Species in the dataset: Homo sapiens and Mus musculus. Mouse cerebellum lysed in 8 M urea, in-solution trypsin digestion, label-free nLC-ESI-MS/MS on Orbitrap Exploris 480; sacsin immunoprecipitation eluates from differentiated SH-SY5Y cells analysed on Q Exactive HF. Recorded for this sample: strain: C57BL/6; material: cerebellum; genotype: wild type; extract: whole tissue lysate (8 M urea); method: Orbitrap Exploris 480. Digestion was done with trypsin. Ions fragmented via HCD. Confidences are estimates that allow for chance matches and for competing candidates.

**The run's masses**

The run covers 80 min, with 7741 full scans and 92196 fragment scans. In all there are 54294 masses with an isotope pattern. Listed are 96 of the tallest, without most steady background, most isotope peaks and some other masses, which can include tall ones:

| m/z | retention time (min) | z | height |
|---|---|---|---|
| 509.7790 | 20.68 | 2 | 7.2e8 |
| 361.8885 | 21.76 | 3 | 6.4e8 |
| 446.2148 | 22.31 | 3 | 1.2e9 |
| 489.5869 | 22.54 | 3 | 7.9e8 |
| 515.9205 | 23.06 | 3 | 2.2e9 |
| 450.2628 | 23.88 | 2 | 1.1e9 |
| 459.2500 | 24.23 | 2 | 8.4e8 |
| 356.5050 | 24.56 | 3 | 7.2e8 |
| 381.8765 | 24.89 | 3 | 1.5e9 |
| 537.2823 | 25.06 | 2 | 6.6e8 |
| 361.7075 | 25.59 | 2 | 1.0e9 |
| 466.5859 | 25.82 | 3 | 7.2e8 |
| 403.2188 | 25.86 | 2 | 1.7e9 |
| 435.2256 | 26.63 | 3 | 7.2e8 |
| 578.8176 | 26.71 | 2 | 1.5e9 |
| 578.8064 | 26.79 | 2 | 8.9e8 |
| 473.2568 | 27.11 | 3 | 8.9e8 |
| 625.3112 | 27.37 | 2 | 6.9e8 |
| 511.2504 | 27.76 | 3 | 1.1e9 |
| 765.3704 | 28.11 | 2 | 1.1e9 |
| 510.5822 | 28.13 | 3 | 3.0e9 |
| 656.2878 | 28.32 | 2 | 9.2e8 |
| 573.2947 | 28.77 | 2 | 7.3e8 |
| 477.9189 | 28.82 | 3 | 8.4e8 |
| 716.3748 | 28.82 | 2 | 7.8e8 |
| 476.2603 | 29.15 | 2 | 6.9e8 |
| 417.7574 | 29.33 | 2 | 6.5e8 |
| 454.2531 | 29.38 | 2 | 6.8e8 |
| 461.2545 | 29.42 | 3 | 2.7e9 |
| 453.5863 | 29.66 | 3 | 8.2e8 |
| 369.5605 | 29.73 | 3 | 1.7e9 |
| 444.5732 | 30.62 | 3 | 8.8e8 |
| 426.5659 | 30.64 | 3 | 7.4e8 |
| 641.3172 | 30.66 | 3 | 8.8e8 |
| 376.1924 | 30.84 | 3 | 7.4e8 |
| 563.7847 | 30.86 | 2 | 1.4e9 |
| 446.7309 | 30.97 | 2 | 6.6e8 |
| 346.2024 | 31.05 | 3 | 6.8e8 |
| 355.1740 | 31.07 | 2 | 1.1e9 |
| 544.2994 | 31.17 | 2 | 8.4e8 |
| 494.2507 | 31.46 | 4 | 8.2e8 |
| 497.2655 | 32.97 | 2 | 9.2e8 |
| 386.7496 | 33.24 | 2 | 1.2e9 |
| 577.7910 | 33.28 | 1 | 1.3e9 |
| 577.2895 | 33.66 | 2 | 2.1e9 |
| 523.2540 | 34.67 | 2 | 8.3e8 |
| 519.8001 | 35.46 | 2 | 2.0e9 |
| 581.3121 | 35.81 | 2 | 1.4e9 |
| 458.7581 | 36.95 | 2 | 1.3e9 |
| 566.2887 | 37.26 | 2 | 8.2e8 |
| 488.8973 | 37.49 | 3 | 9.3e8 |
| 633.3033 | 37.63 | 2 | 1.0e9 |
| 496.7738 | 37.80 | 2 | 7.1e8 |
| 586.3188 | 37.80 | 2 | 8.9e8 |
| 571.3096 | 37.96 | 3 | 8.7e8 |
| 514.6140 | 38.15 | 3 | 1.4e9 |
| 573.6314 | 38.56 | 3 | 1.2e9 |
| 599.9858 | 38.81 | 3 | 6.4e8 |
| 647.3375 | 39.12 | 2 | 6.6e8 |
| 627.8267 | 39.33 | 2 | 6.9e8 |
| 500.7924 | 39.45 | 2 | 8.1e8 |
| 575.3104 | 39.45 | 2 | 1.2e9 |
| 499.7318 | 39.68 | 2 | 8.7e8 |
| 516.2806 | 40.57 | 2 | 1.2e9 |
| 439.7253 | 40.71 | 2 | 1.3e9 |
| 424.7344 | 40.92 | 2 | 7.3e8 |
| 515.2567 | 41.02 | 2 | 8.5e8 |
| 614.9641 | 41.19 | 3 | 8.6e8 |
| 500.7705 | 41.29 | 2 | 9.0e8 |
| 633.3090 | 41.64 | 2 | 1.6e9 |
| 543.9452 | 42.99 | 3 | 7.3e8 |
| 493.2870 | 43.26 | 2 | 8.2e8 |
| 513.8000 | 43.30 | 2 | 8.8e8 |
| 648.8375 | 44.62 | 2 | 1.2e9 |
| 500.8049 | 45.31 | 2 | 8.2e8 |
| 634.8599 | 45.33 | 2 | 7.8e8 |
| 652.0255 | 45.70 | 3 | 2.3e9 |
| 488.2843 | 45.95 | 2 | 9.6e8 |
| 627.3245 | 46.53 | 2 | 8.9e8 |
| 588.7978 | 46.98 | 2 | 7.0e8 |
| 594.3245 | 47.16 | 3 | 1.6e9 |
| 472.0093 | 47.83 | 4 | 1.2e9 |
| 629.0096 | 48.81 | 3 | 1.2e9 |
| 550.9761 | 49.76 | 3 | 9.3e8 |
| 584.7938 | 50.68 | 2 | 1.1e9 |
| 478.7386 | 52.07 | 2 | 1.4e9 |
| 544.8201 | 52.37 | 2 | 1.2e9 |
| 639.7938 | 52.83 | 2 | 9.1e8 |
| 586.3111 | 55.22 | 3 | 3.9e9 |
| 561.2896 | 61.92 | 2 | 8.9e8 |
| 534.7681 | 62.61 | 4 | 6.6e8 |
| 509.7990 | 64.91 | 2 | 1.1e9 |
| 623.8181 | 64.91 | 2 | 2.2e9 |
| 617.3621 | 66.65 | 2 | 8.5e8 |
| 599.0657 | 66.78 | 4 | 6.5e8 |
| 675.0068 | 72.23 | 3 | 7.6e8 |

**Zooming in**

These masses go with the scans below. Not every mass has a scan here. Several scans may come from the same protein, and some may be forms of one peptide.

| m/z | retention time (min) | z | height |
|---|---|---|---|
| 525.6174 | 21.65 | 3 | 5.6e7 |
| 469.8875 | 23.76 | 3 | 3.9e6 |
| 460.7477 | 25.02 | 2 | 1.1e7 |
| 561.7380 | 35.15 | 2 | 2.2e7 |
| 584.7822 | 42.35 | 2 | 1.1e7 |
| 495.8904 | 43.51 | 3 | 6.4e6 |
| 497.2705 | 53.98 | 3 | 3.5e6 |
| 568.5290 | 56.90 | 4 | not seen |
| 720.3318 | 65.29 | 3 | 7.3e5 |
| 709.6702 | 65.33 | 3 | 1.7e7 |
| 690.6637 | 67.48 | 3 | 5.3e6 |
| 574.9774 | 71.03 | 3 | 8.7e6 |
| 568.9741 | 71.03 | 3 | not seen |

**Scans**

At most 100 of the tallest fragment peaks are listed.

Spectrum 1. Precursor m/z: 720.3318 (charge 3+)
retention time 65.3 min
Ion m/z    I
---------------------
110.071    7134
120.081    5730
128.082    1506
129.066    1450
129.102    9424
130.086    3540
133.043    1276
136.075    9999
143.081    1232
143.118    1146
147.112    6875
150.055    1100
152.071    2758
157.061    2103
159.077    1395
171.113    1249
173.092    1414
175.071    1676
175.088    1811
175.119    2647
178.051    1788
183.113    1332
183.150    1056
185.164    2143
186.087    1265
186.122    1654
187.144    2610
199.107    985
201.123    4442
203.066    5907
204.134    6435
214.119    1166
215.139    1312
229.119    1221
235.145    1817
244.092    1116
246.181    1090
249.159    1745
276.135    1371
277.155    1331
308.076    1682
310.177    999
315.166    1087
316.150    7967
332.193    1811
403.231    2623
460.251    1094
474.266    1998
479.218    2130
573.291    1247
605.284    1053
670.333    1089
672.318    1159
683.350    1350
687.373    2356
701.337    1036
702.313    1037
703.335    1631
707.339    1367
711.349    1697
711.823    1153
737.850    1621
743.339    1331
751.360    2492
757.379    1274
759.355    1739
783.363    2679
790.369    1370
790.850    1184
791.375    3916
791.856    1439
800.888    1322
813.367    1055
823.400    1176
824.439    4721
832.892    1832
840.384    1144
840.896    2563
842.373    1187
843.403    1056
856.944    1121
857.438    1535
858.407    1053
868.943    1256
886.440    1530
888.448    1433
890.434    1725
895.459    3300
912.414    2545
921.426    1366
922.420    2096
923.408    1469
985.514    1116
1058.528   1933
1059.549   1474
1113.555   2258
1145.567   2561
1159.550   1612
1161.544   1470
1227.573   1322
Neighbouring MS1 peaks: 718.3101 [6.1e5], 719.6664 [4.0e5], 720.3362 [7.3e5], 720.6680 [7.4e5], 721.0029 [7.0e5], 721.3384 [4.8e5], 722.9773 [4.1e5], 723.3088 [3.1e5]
Ranking:
- SDIYVC[Carbamidomethyl]M[Dioxidation]ISYAHNVAAQGK, strong
Source protein: Rab GDP dissociation inhibitor alpha (Gdi1, P50396)
Ion assignments:
136.075 → Y immonium
129.102 → y1-H2O
316.150 → b3
110.071 → H immonium
147.112 → y1
204.134 → y2
203.066 → b2
824.439 → y8
791.375 → y14²⁺
130.086 → y1-NH3
895.459 → y9
403.231 → y4
840.896 → y15²⁺
1145.567 → y11
687.373 → y7
479.218 → b4
922.420 → y16²⁺
474.266 → y5
1058.528 → y10
332.193 → y3
711.349 → y13²⁺
175.071 → a2
186.122 → y2-H2O
133.043 → C(cam) immonium
573.291 → y11²⁺
315.166 → y3-NH3

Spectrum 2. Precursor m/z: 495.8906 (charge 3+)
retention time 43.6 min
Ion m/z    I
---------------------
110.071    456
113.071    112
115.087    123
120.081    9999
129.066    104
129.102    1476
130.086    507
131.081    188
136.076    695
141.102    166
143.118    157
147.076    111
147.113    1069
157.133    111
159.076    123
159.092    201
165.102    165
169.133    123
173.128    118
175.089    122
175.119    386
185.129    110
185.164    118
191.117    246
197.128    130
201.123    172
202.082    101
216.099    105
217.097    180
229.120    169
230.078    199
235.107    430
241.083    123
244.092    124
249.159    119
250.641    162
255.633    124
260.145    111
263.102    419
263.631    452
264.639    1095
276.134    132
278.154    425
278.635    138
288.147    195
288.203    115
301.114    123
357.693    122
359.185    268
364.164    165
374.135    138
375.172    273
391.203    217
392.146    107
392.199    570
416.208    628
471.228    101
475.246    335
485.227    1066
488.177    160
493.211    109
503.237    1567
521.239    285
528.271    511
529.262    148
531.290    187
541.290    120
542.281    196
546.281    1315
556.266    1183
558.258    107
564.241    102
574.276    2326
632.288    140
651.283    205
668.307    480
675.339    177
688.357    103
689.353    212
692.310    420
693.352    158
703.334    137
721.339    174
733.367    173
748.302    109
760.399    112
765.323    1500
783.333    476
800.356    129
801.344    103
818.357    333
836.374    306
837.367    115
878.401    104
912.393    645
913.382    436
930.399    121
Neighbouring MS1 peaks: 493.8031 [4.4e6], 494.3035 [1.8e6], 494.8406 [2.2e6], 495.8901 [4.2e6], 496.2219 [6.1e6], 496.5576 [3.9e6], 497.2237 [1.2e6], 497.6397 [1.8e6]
Ranking:
- RMAGSAFD[Dehydrated]FENMK, strong
Source protein: Rab GDP dissociation inhibitor alpha (Gdi1, P50396)
Ion assignments:
120.081 → F immonium
574.276 → b6
503.237 → b5
765.323 → y6
129.102 → y1-H2O
546.281 → a6
556.266 → b6-H2O
147.113 → y1
485.227 → b5-H2O
912.393 → y7
416.208 → b4
392.199 → y3
130.086 → y1-NH3
668.307 → y5
278.154 → y2
475.246 → a5
818.357 → b8
521.239 → y4
375.172 → y3-NH3
359.185 → b3
651.283 → y5-NH3
288.147 → b2
131.081 → internal SA-CO
721.339 → b7
488.177 → internal D[Dehydrated]FEN
693.352 → a7
374.135 → internal D[Dehydrated]FE
278.635 → b6-H2O²⁺
703.334 → b7-H2O
800.356 → b8-H2O
244.092 → internal EN
159.076 → internal SA
260.145 → y2-H2O
748.302 → y6-NH3
216.099 → internal AGS
129.066 → internal AG
801.344 → b8-NH3
564.241 → y10²⁺

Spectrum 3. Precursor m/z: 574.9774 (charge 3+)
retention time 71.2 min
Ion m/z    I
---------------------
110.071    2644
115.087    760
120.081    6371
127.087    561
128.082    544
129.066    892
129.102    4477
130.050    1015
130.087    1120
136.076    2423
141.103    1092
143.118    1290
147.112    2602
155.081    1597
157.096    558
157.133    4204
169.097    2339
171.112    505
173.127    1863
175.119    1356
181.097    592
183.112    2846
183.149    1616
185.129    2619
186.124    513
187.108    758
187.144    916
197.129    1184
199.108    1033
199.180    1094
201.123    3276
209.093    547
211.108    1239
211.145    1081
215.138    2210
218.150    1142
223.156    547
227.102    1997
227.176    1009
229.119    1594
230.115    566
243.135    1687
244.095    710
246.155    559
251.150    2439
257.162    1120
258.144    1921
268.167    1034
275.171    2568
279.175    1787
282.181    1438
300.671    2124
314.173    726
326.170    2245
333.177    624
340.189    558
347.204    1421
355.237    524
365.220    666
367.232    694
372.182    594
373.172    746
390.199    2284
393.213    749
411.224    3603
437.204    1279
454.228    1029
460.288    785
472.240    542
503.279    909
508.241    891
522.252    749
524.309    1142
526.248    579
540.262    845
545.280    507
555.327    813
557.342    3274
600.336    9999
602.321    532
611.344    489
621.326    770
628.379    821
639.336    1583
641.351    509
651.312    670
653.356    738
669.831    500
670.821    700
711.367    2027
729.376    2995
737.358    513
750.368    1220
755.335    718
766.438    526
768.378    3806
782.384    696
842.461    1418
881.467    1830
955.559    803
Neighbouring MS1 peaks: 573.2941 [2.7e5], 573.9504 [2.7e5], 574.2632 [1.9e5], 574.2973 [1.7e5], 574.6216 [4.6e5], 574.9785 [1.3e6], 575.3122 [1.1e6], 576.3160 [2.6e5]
Ranking:
- EVEPALELLEPIDQK, very strong
Source protein: Rab GDP dissociation inhibitor alpha (Gdi1, P50396)
Ion assignments:
600.336 → y5
129.102 → y1-H2O
768.378 → b7
411.224 → internal EPAL
201.123 → a2
729.376 → y6
147.112 → y1
275.171 → y2
390.199 → y3
326.170 → internal VEP
300.671 → y5²⁺
711.367 → y6-H2O
258.144 → y2-NH3
881.467 → b8
243.135 → y4-H2O²⁺
229.119 → b2
639.336 → b6
282.181 → internal PAL
842.461 → y7
437.204 → b4-H2O
211.108 → b2-H2O
750.368 → b7-H2O
524.309 → internal PALEL
130.087 → y1-NH3
257.162 → y2-H2O
454.228 → internal PIDQ
503.279 → y4
508.241 → b5-H2O
955.559 → y8
621.326 → b6-H2O
373.172 → y3-NH3
314.173 → internal ALE
372.182 → y3-H2O
526.248 → b5
340.189 → internal LEP
611.344 → a6

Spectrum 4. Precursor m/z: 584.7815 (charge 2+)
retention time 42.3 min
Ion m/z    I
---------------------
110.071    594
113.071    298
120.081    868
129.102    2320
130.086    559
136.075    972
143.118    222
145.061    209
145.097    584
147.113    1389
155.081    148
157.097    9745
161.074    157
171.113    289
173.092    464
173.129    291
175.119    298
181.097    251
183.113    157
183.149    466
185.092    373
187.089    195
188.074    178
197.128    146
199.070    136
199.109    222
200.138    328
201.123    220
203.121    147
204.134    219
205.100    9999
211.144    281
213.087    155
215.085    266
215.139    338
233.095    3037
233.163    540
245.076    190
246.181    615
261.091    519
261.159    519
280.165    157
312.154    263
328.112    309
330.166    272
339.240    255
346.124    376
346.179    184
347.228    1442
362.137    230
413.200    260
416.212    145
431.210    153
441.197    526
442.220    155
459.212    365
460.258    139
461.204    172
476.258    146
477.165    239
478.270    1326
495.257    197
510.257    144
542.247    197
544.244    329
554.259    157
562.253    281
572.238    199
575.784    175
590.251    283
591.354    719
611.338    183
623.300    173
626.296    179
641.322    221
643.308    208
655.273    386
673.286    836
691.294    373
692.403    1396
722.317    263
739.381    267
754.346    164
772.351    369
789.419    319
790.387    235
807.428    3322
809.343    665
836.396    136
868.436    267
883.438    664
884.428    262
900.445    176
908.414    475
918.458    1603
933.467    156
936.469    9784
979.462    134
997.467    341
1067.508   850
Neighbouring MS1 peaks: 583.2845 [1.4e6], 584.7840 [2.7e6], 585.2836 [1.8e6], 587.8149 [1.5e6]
Ranking:
- TMEDTLMTVK, very strong
Source protein: Arfaptin-2 (Arfip2, Q8K221)
Ion assignments:
205.100 → a2
936.469 → y8
807.428 → y7
233.095 → b2
129.102 → y1-H2O
918.458 → y8-H2O
347.228 → y3
692.403 → y6
147.113 → y1
478.270 → y4
1067.508 → y9
673.286 → b6-H2O
591.354 → y5
246.181 → y2
130.086 → y1-NH3
261.091 → internal ME
346.124 → internal EDT
691.294 → b6
459.212 → internal EDTL
215.139 → internal TL
789.419 → y7-H2O
328.112 → internal EDT-H2O
173.129 → internal TV-CO
330.166 → internal DTL
215.085 → b2-H2O
312.154 → internal DTL-H2O
477.165 → b4
362.137 → b3
201.123 → internal TV
245.076 → internal ED
346.179 → internal TLM
461.204 → internal DTLM
183.113 → internal TV-H2O
197.128 → internal TL-H2O
460.258 → y4-H2O

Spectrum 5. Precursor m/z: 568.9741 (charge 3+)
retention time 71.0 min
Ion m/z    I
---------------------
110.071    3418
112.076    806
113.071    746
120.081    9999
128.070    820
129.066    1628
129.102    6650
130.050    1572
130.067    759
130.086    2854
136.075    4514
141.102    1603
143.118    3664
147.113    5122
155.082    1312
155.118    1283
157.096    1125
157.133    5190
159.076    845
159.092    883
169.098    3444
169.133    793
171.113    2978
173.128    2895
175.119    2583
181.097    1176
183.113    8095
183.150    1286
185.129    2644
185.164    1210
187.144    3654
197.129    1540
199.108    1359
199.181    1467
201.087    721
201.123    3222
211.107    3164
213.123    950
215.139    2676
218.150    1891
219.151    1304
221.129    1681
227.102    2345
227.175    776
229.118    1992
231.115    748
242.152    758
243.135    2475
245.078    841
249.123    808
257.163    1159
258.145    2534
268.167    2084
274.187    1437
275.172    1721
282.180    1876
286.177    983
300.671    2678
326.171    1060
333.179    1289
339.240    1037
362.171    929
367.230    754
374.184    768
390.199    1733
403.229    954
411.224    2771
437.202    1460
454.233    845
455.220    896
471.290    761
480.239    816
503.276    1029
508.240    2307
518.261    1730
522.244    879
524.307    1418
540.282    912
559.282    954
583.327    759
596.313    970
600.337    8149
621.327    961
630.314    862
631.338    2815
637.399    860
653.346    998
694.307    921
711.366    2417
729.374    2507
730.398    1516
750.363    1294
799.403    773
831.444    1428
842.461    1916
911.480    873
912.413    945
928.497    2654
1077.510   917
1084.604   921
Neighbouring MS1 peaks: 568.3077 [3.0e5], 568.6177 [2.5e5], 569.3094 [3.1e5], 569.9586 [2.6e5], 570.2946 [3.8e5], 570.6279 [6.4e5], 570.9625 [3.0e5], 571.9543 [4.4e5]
Against scan 3, this peptide measures about 18.01 Da lighter. The peaks in common include that scan's y1, y2, y3, y4, y5, y5²⁺, y6 and y7. Moved by the same mass: scan 3's b7 to 750.363.
Ranking:
- EVEPALE[Dehydrated]LLEPIDQK, moderate
- EVE[Dehydrated]PALELLEPIDQK, very weak
Source protein: Rab GDP dissociation inhibitor alpha (Gdi1, P50396)
Ion assignments for the first candidate:
600.337 → y5
129.102 → y1-H2O
147.113 → y1
201.123 → a2
211.107 → b2-H2O
130.086 → y1-NH3
411.224 → internal EPAL
300.671 → y5²⁺
258.145 → y2-NH3
729.374 → y6
711.366 → y6-H2O
508.240 → b5-H2O
229.118 → b2
842.461 → y7
282.180 → internal PAL
390.199 → y3
275.172 → y2
730.398 → y13-NH3²⁺
437.202 → b4-H2O
750.363 → b7
257.163 → y2-H2O
326.171 → internal VEP
503.276 → y4
621.327 → b6-H2O
455.220 → b4
454.233 → internal PIDQ

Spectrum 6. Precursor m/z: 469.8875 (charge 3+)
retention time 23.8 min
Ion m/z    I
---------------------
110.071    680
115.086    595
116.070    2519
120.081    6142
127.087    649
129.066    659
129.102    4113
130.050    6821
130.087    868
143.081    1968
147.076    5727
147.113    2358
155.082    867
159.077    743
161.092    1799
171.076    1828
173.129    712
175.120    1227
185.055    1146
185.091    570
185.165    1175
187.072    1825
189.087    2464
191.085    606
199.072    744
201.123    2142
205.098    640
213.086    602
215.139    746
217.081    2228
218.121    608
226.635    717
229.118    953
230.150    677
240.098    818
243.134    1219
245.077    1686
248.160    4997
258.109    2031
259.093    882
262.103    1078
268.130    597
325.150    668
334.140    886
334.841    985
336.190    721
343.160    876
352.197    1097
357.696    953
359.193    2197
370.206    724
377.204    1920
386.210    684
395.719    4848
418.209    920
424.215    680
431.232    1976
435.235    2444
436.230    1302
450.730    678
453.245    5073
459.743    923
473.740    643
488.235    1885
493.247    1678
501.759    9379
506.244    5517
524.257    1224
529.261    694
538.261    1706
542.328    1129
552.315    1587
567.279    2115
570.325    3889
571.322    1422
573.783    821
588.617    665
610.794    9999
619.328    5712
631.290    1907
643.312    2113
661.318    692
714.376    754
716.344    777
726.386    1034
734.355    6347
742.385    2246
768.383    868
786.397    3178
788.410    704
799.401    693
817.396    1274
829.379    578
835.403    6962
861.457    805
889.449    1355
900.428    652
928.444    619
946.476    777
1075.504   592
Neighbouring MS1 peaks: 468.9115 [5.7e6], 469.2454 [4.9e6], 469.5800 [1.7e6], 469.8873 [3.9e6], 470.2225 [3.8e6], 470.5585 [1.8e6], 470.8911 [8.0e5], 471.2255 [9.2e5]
Ranking:
- RKQN[Deamidated]DVFGEADQ, moderate
- RKQ[Deamidated]NDVFGEADQ, very weak
Source protein: Rab GDP dissociation inhibitor alpha (Gdi1, P50396)
Ion assignments for the first candidate:
130.050 → y1-NH3
120.081 → F immonium
147.076 → y1
742.385 → b6
643.312 → b5
631.290 → b11²⁺
538.261 → b9²⁺
245.077 → y2-NH3
889.449 → b7
436.230 → b7-H2O²⁺
262.103 → y2
573.783 → b10²⁺
861.457 → a7
946.476 → b8
529.261 → b9-H2O²⁺
129.066 → y1-H2O
473.740 → b8²⁺
1075.504 → b9

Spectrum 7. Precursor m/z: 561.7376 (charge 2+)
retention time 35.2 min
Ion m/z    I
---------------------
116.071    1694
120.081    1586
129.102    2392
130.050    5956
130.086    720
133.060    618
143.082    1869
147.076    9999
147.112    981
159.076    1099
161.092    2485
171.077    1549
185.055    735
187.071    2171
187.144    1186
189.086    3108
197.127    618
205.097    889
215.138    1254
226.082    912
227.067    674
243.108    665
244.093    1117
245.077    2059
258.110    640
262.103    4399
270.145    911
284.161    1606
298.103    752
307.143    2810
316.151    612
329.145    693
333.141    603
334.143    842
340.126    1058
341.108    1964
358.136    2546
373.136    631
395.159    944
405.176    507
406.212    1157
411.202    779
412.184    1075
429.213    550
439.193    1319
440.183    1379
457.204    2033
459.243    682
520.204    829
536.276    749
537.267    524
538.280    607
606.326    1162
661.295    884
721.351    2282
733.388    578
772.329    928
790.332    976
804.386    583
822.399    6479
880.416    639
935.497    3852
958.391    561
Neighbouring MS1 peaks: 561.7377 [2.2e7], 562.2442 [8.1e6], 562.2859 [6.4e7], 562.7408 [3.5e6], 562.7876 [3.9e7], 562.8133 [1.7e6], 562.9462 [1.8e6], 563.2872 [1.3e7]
Ranking:
- QNDVFGEADQ, very strong
Source protein: Rab GDP dissociation inhibitor alpha (Gdi1, P50396)
Ion assignments:
147.076 → y1
130.050 → y1-NH3
262.103 → y2
358.136 → b3
187.071 → internal GE
245.077 → y2-NH3
457.204 → b4
341.108 → b3-NH3
120.081 → F immonium
440.183 → b4-NH3
439.193 → b4-H2O
244.093 → y2-H2O
159.076 → internal GE-CO
340.126 → b3-H2O
790.332 → b7
772.329 → b7-H2O
226.082 → b2-NH3
205.097 → internal FG
661.295 → b6
329.145 → internal NDV
243.108 → b2
258.110 → internal GEA
373.136 → internal GEAD
333.141 → y3
958.391 → b9-H2O
405.176 → internal FGEA
Likely also present: STLTDSLVC[Carbamidomethyl]K [z=2] - y1 147.112, b2 189.086, y2 307.143, y3 406.212, y5 606.326, y6 721.351, y7 822.399

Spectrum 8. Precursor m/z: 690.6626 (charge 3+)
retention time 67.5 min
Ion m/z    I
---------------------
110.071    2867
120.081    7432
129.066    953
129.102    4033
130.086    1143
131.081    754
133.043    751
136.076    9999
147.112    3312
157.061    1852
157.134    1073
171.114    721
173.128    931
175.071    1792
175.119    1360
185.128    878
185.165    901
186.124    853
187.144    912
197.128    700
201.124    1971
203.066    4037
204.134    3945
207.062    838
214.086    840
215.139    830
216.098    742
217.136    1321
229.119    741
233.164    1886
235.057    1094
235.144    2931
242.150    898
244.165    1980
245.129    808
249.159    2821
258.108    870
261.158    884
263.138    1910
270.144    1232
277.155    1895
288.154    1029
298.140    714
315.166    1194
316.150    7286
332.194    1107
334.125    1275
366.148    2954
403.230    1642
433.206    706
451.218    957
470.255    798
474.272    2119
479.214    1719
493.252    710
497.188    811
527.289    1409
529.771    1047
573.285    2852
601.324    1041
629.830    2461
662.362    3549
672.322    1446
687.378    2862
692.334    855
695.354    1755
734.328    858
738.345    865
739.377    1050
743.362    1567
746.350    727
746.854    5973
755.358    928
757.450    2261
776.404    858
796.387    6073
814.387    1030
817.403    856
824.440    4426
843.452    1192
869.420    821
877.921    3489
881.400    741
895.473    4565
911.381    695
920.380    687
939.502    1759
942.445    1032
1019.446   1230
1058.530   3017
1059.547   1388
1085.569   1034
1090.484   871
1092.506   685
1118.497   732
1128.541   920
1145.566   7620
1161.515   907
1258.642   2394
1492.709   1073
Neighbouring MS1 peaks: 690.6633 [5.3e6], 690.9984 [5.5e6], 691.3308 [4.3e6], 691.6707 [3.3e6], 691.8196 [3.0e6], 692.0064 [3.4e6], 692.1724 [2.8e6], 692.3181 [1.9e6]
Relative to scan 1, this peptide measures about 89.01 Da lighter. The peaks in common include scan 1's y4, y5, y7, y8, y9, y10, y11 and y11²⁺. Shifted by that mass, divided by the ion's charge: that scan's y14²⁺ to 746.854, y15²⁺ to 796.387, y16²⁺ to 877.921.
Ranking:
- SDIYVCMISYAHNVAAQGK, very strong
Source protein: Rab GDP dissociation inhibitor alpha (Gdi1, P50396)
Ion assignments:
136.076 → Y immonium
1145.566 → y11
316.150 → b3
796.387 → y15²⁺
746.854 → y14²⁺
895.473 → y9
824.440 → y8
203.066 → b2
129.102 → y1-H2O
204.134 → y2
877.921 → y16²⁺
147.112 → y1
1058.530 → y10
366.148 → internal YVC
235.144 → internal YV-CO
110.071 → H immonium
687.378 → y7
573.285 → y11²⁺
249.159 → internal IY-CO
629.830 → y12²⁺
1258.642 → y12
474.272 → y5
201.124 → internal IS
263.138 → internal YV
277.155 → internal IY
175.071 → a2
695.354 → y13²⁺
479.214 → b4
403.230 → y4
217.136 → internal MI-CO
334.125 → internal VCM
315.166 → y3-NH3
130.086 → y1-NH3
332.194 → y3
235.057 → internal CM
1492.709 → y14
529.771 → y10²⁺
288.154 → a3
451.218 → a4
173.128 → internal IS-CO
1128.541 → y11-NH3
242.150 → internal VAA
738.345 → y14-NH3²⁺
186.124 → y2-H2O
207.062 → internal CM-CO
497.188 → internal YVCM
245.129 → internal MI
229.119 → internal DI
171.114 → internal VA
298.140 → b3-H2O

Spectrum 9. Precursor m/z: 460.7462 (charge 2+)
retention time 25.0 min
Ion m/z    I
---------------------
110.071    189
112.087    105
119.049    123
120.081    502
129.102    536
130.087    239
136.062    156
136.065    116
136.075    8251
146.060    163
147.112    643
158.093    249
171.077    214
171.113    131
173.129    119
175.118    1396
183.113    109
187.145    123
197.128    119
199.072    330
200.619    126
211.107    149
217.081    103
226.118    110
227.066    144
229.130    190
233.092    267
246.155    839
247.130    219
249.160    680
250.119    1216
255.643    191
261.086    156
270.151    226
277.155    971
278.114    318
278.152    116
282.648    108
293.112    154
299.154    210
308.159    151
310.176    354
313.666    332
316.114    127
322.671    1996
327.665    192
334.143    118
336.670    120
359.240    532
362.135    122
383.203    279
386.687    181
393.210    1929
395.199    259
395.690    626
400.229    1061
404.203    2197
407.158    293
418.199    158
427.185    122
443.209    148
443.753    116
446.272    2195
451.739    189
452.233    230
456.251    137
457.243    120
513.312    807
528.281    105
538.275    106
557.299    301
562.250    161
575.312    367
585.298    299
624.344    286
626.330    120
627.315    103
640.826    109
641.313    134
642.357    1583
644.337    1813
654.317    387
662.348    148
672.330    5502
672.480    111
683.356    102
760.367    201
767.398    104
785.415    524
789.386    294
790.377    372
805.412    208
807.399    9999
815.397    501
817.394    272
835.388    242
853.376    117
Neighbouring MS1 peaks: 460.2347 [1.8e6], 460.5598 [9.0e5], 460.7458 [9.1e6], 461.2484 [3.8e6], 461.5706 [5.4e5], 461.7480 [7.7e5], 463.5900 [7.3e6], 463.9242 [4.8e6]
Ranking:
- LYS[Dehydrated]ESLAR, strong
- LYSE[Dehydrated]SLAR, very weak
Source protein: Rab GDP dissociation inhibitor alpha (Gdi1, P50396) (or a close relative)
Ion assignments for the first candidate:
807.399 → y7
136.075 → Y immonium
404.203 → y7²⁺
446.272 → y4
322.671 → y6²⁺
644.337 → y6
175.118 → y1
277.155 → b2
246.155 → y2
249.160 → a2
395.690 → y7-NH3²⁺
359.240 → y3
790.377 → y7-NH3
575.312 → y5
313.666 → y6-H2O²⁺
199.072 → internal S[Dehydrated]E
557.299 → y5-H2O
789.386 → y7-H2O
233.092 → internal YS[Dehydrated]
395.199 → y7-H2O²⁺
158.093 → y1-NH3
452.233 → parent-NH3²⁺
171.077 → internal S[Dehydrated]E-CO
229.130 → y2-NH3
451.739 → parent-H2O²⁺
562.250 → b5
362.135 → internal YS[Dehydrated]E
626.330 → y6-H2O
112.087 → R-NH3 immonium
627.315 → y6-NH3
217.081 → internal ES

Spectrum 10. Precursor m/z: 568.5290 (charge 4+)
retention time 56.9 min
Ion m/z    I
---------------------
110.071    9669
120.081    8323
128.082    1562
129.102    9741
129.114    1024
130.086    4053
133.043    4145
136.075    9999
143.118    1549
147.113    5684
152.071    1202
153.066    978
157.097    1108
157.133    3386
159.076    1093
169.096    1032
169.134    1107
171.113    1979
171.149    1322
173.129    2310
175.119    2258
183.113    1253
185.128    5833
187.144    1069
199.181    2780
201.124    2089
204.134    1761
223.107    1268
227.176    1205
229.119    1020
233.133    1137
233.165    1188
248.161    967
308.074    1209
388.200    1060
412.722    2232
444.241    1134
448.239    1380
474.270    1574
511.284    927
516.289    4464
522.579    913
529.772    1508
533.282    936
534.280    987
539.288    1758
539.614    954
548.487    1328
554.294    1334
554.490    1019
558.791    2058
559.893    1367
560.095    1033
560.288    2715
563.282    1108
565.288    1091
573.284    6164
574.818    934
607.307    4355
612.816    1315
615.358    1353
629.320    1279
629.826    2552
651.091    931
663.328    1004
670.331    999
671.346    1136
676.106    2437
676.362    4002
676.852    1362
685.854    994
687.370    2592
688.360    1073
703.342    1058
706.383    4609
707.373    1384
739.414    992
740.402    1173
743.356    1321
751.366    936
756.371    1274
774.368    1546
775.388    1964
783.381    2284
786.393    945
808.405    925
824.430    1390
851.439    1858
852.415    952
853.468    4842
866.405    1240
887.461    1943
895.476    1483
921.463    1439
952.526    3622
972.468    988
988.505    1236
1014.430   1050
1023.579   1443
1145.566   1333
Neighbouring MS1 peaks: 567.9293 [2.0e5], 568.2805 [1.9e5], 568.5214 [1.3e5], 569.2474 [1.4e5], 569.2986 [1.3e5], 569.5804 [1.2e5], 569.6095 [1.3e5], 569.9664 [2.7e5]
Compared with scan 8, this peptide measures about 201.12 Da heavier. Recurring here: scan 8's y5, y7, y8, y9, y10²⁺, y11, y11²⁺ and y12²⁺.
Ranking:
- KSDIYVC[Carbamidomethyl]M[Oxidation]ISYAHNVAAQGK, very strong
Source protein: Rab GDP dissociation inhibitor alpha (Gdi1, P50396)
Ion assignments:
136.075 → Y immonium
129.102 → y1-H2O
110.071 → H immonium
573.284 → y11²⁺
147.113 → y1
706.383 → b6
607.307 → b5
133.043 → C(cam) immonium
130.086 → y1-NH3
687.370 → y7
629.826 → y12²⁺
412.722 → y8²⁺
204.134 → y2
474.270 → y5
774.368 → y14-H2O²⁺
529.772 → y10²⁺
895.476 → y9
824.430 → y8
448.239 → y9²⁺
1145.566 → y11
866.405 → b7
671.346 → y13-CH4SO²⁺
444.241 → b4
688.360 → b6-H2O
703.342 → y13²⁺
522.579 → y14³⁺

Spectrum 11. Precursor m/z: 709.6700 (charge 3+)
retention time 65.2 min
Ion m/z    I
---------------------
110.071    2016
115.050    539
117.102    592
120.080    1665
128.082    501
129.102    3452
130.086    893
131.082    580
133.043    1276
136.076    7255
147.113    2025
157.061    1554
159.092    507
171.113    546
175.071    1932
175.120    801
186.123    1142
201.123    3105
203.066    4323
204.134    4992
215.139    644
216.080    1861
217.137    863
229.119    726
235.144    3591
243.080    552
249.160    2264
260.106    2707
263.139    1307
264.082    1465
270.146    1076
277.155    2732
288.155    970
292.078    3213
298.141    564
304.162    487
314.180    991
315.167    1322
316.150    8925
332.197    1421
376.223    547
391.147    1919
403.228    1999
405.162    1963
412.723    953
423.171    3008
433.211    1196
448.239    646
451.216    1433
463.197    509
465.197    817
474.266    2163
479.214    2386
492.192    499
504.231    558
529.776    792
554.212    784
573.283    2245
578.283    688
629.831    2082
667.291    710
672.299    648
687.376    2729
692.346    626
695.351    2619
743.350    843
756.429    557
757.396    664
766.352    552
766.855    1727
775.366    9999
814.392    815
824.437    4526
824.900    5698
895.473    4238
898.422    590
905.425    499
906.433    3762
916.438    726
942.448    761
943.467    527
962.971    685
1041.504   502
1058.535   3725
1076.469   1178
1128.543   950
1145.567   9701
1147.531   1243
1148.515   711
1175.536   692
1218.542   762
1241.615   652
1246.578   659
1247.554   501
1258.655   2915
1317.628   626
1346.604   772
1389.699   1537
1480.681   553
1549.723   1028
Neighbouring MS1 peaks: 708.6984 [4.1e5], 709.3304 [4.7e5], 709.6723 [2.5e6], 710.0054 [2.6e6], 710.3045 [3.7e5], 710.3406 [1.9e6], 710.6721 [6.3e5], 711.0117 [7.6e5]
Against scan 8, the neutral mass is about 57.02 Da heavier. The peaks in common include that scan's y9, y10, y10²⁺, y11, y11²⁺, y12, y12²⁺ and y13²⁺. Moved by the same mass, divided by the ion's charge: that scan's y14 to 1549.723, y14²⁺ to 775.366, y15²⁺ to 824.900, y16²⁺ to 906.433.
Ranking:
- SDIYVC[Carbamidomethyl]MISYAHNVAAQGK, very strong
Source protein: Rab GDP dissociation inhibitor alpha (Gdi1, P50396)
Ion assignments:
775.366 → y14²⁺
1145.567 → y11
316.150 → b3
136.076 → Y immonium
824.900 → y15²⁺
204.134 → y2
824.437 → y8
203.066 → b2
895.473 → y9
906.433 → y16²⁺
1058.535 → y10
235.144 → internal YV-CO
129.102 → y1-H2O
292.078 → internal C[Carbamidomethyl]M
201.123 → internal IS
423.171 → internal YVC[Carbamidomethyl]
1258.655 → y12
277.155 → internal IY
687.376 → y7
260.106 → internal VC[Carbamidomethyl]
695.351 → y13²⁺
479.214 → b4
249.160 → internal IY-CO
573.283 → y11²⁺
474.266 → y5
629.831 → y12²⁺
147.113 → y1
110.071 → H immonium
403.228 → y4
405.162 → internal C[Carbamidomethyl]MI
175.071 → a2
391.147 → internal VC[Carbamidomethyl]M
766.855 → y14-NH3²⁺
1389.699 → y13
264.082 → internal C[Carbamidomethyl]M-CO
451.216 → a4
332.197 → y3
315.167 → y3-NH3
263.139 → internal YV
133.043 → C(cam) immonium
186.123 → y2-H2O
1549.723 → y14
314.180 → y3-H2O
288.155 → a3
412.723 → y8²⁺
1128.543 → y11-NH3
130.086 → y1-NH3
529.776 → y10²⁺
554.212 → internal YVC[Carbamidomethyl]M
229.119 → internal DI
578.283 → b5
962.971 → y17²⁺
1241.615 → y12-NH3
448.239 → y9²⁺
298.141 → b3-H2O
504.231 → internal VC[Carbamidomethyl]MI
766.352 → y14-H2O²⁺
376.223 → internal IYV
171.113 → internal VA
1041.504 → y10-NH3
492.192 → internal C[Carbamidomethyl]MIS

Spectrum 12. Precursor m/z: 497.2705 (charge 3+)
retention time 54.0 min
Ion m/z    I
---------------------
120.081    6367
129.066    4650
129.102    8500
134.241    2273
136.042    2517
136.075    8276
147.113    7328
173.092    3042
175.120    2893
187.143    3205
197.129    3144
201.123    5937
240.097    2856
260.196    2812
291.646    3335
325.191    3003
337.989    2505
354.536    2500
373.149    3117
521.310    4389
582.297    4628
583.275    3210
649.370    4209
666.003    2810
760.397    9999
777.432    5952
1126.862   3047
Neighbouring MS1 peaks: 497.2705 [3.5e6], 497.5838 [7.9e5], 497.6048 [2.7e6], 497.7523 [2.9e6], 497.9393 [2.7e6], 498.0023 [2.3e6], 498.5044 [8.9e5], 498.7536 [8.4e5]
Ranking:
- QLEQTLQQFNIK, strong
Source protein: Arfaptin-2 (Arfip2, Q8K221)
Ion assignments:
760.397 → y6-NH3
129.102 → y1-H2O
147.113 → y1
120.081 → F immonium
777.432 → y6
582.297 → b5-H2O
521.310 → y4
649.370 → y5
583.275 → b5-NH3
325.191 → y5²⁺
260.196 → y2

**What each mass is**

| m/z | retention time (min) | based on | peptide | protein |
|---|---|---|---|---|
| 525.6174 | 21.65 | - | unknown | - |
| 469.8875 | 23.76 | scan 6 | RKQN[Deamidated]DVFGEADQ (site uncertain) | Gdi1 |
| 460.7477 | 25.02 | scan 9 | LYS[Dehydrated]ESLAR (site uncertain) | Gdi1 (or a close relative) |
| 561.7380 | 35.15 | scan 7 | QNDVFGEADQ | Gdi1 |
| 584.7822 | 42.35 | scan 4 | TMEDTLMTVK | Arfip2 |
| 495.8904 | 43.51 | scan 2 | RMAGSAFD[Dehydrated]FENMK | Gdi1 |
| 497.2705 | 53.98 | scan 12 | QLEQTLQQFNIK | Arfip2 |
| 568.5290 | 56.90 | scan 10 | KSDIYVC[Carbamidomethyl]M[Oxidation]ISYAHNVAAQGK | Gdi1 |
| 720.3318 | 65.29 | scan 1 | SDIYVC[Carbamidomethyl]M[Dioxidation]ISYAHNVAAQGK | Gdi1 |
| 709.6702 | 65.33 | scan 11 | SDIYVC[Carbamidomethyl]MISYAHNVAAQGK | Gdi1 |
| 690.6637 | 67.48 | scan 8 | SDIYVCMISYAHNVAAQGK | Gdi1 |
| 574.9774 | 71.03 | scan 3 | EVEPALELLEPIDQK | Gdi1 |
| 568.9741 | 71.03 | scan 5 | EVEPALE[Dehydrated]LLEPIDQK (site uncertain) | Gdi1 |

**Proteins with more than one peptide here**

- Scans 1, 2, 3, 5, 6, 7, 8, 9, 10 and 11: 7 peptides of Rab GDP dissociation inhibitor alpha (Gdi1, P50396). These scans cover residues 211-218, 329-348, 365-379 and 423-447 of its 447 residues. 1 of the peptides could also come from a close relative.
- Scans 4 and 12: 2 peptides of Arfaptin-2 (Arfip2, Q8K221). These scans cover residues 217-226 and 315-326 of its 341 residues.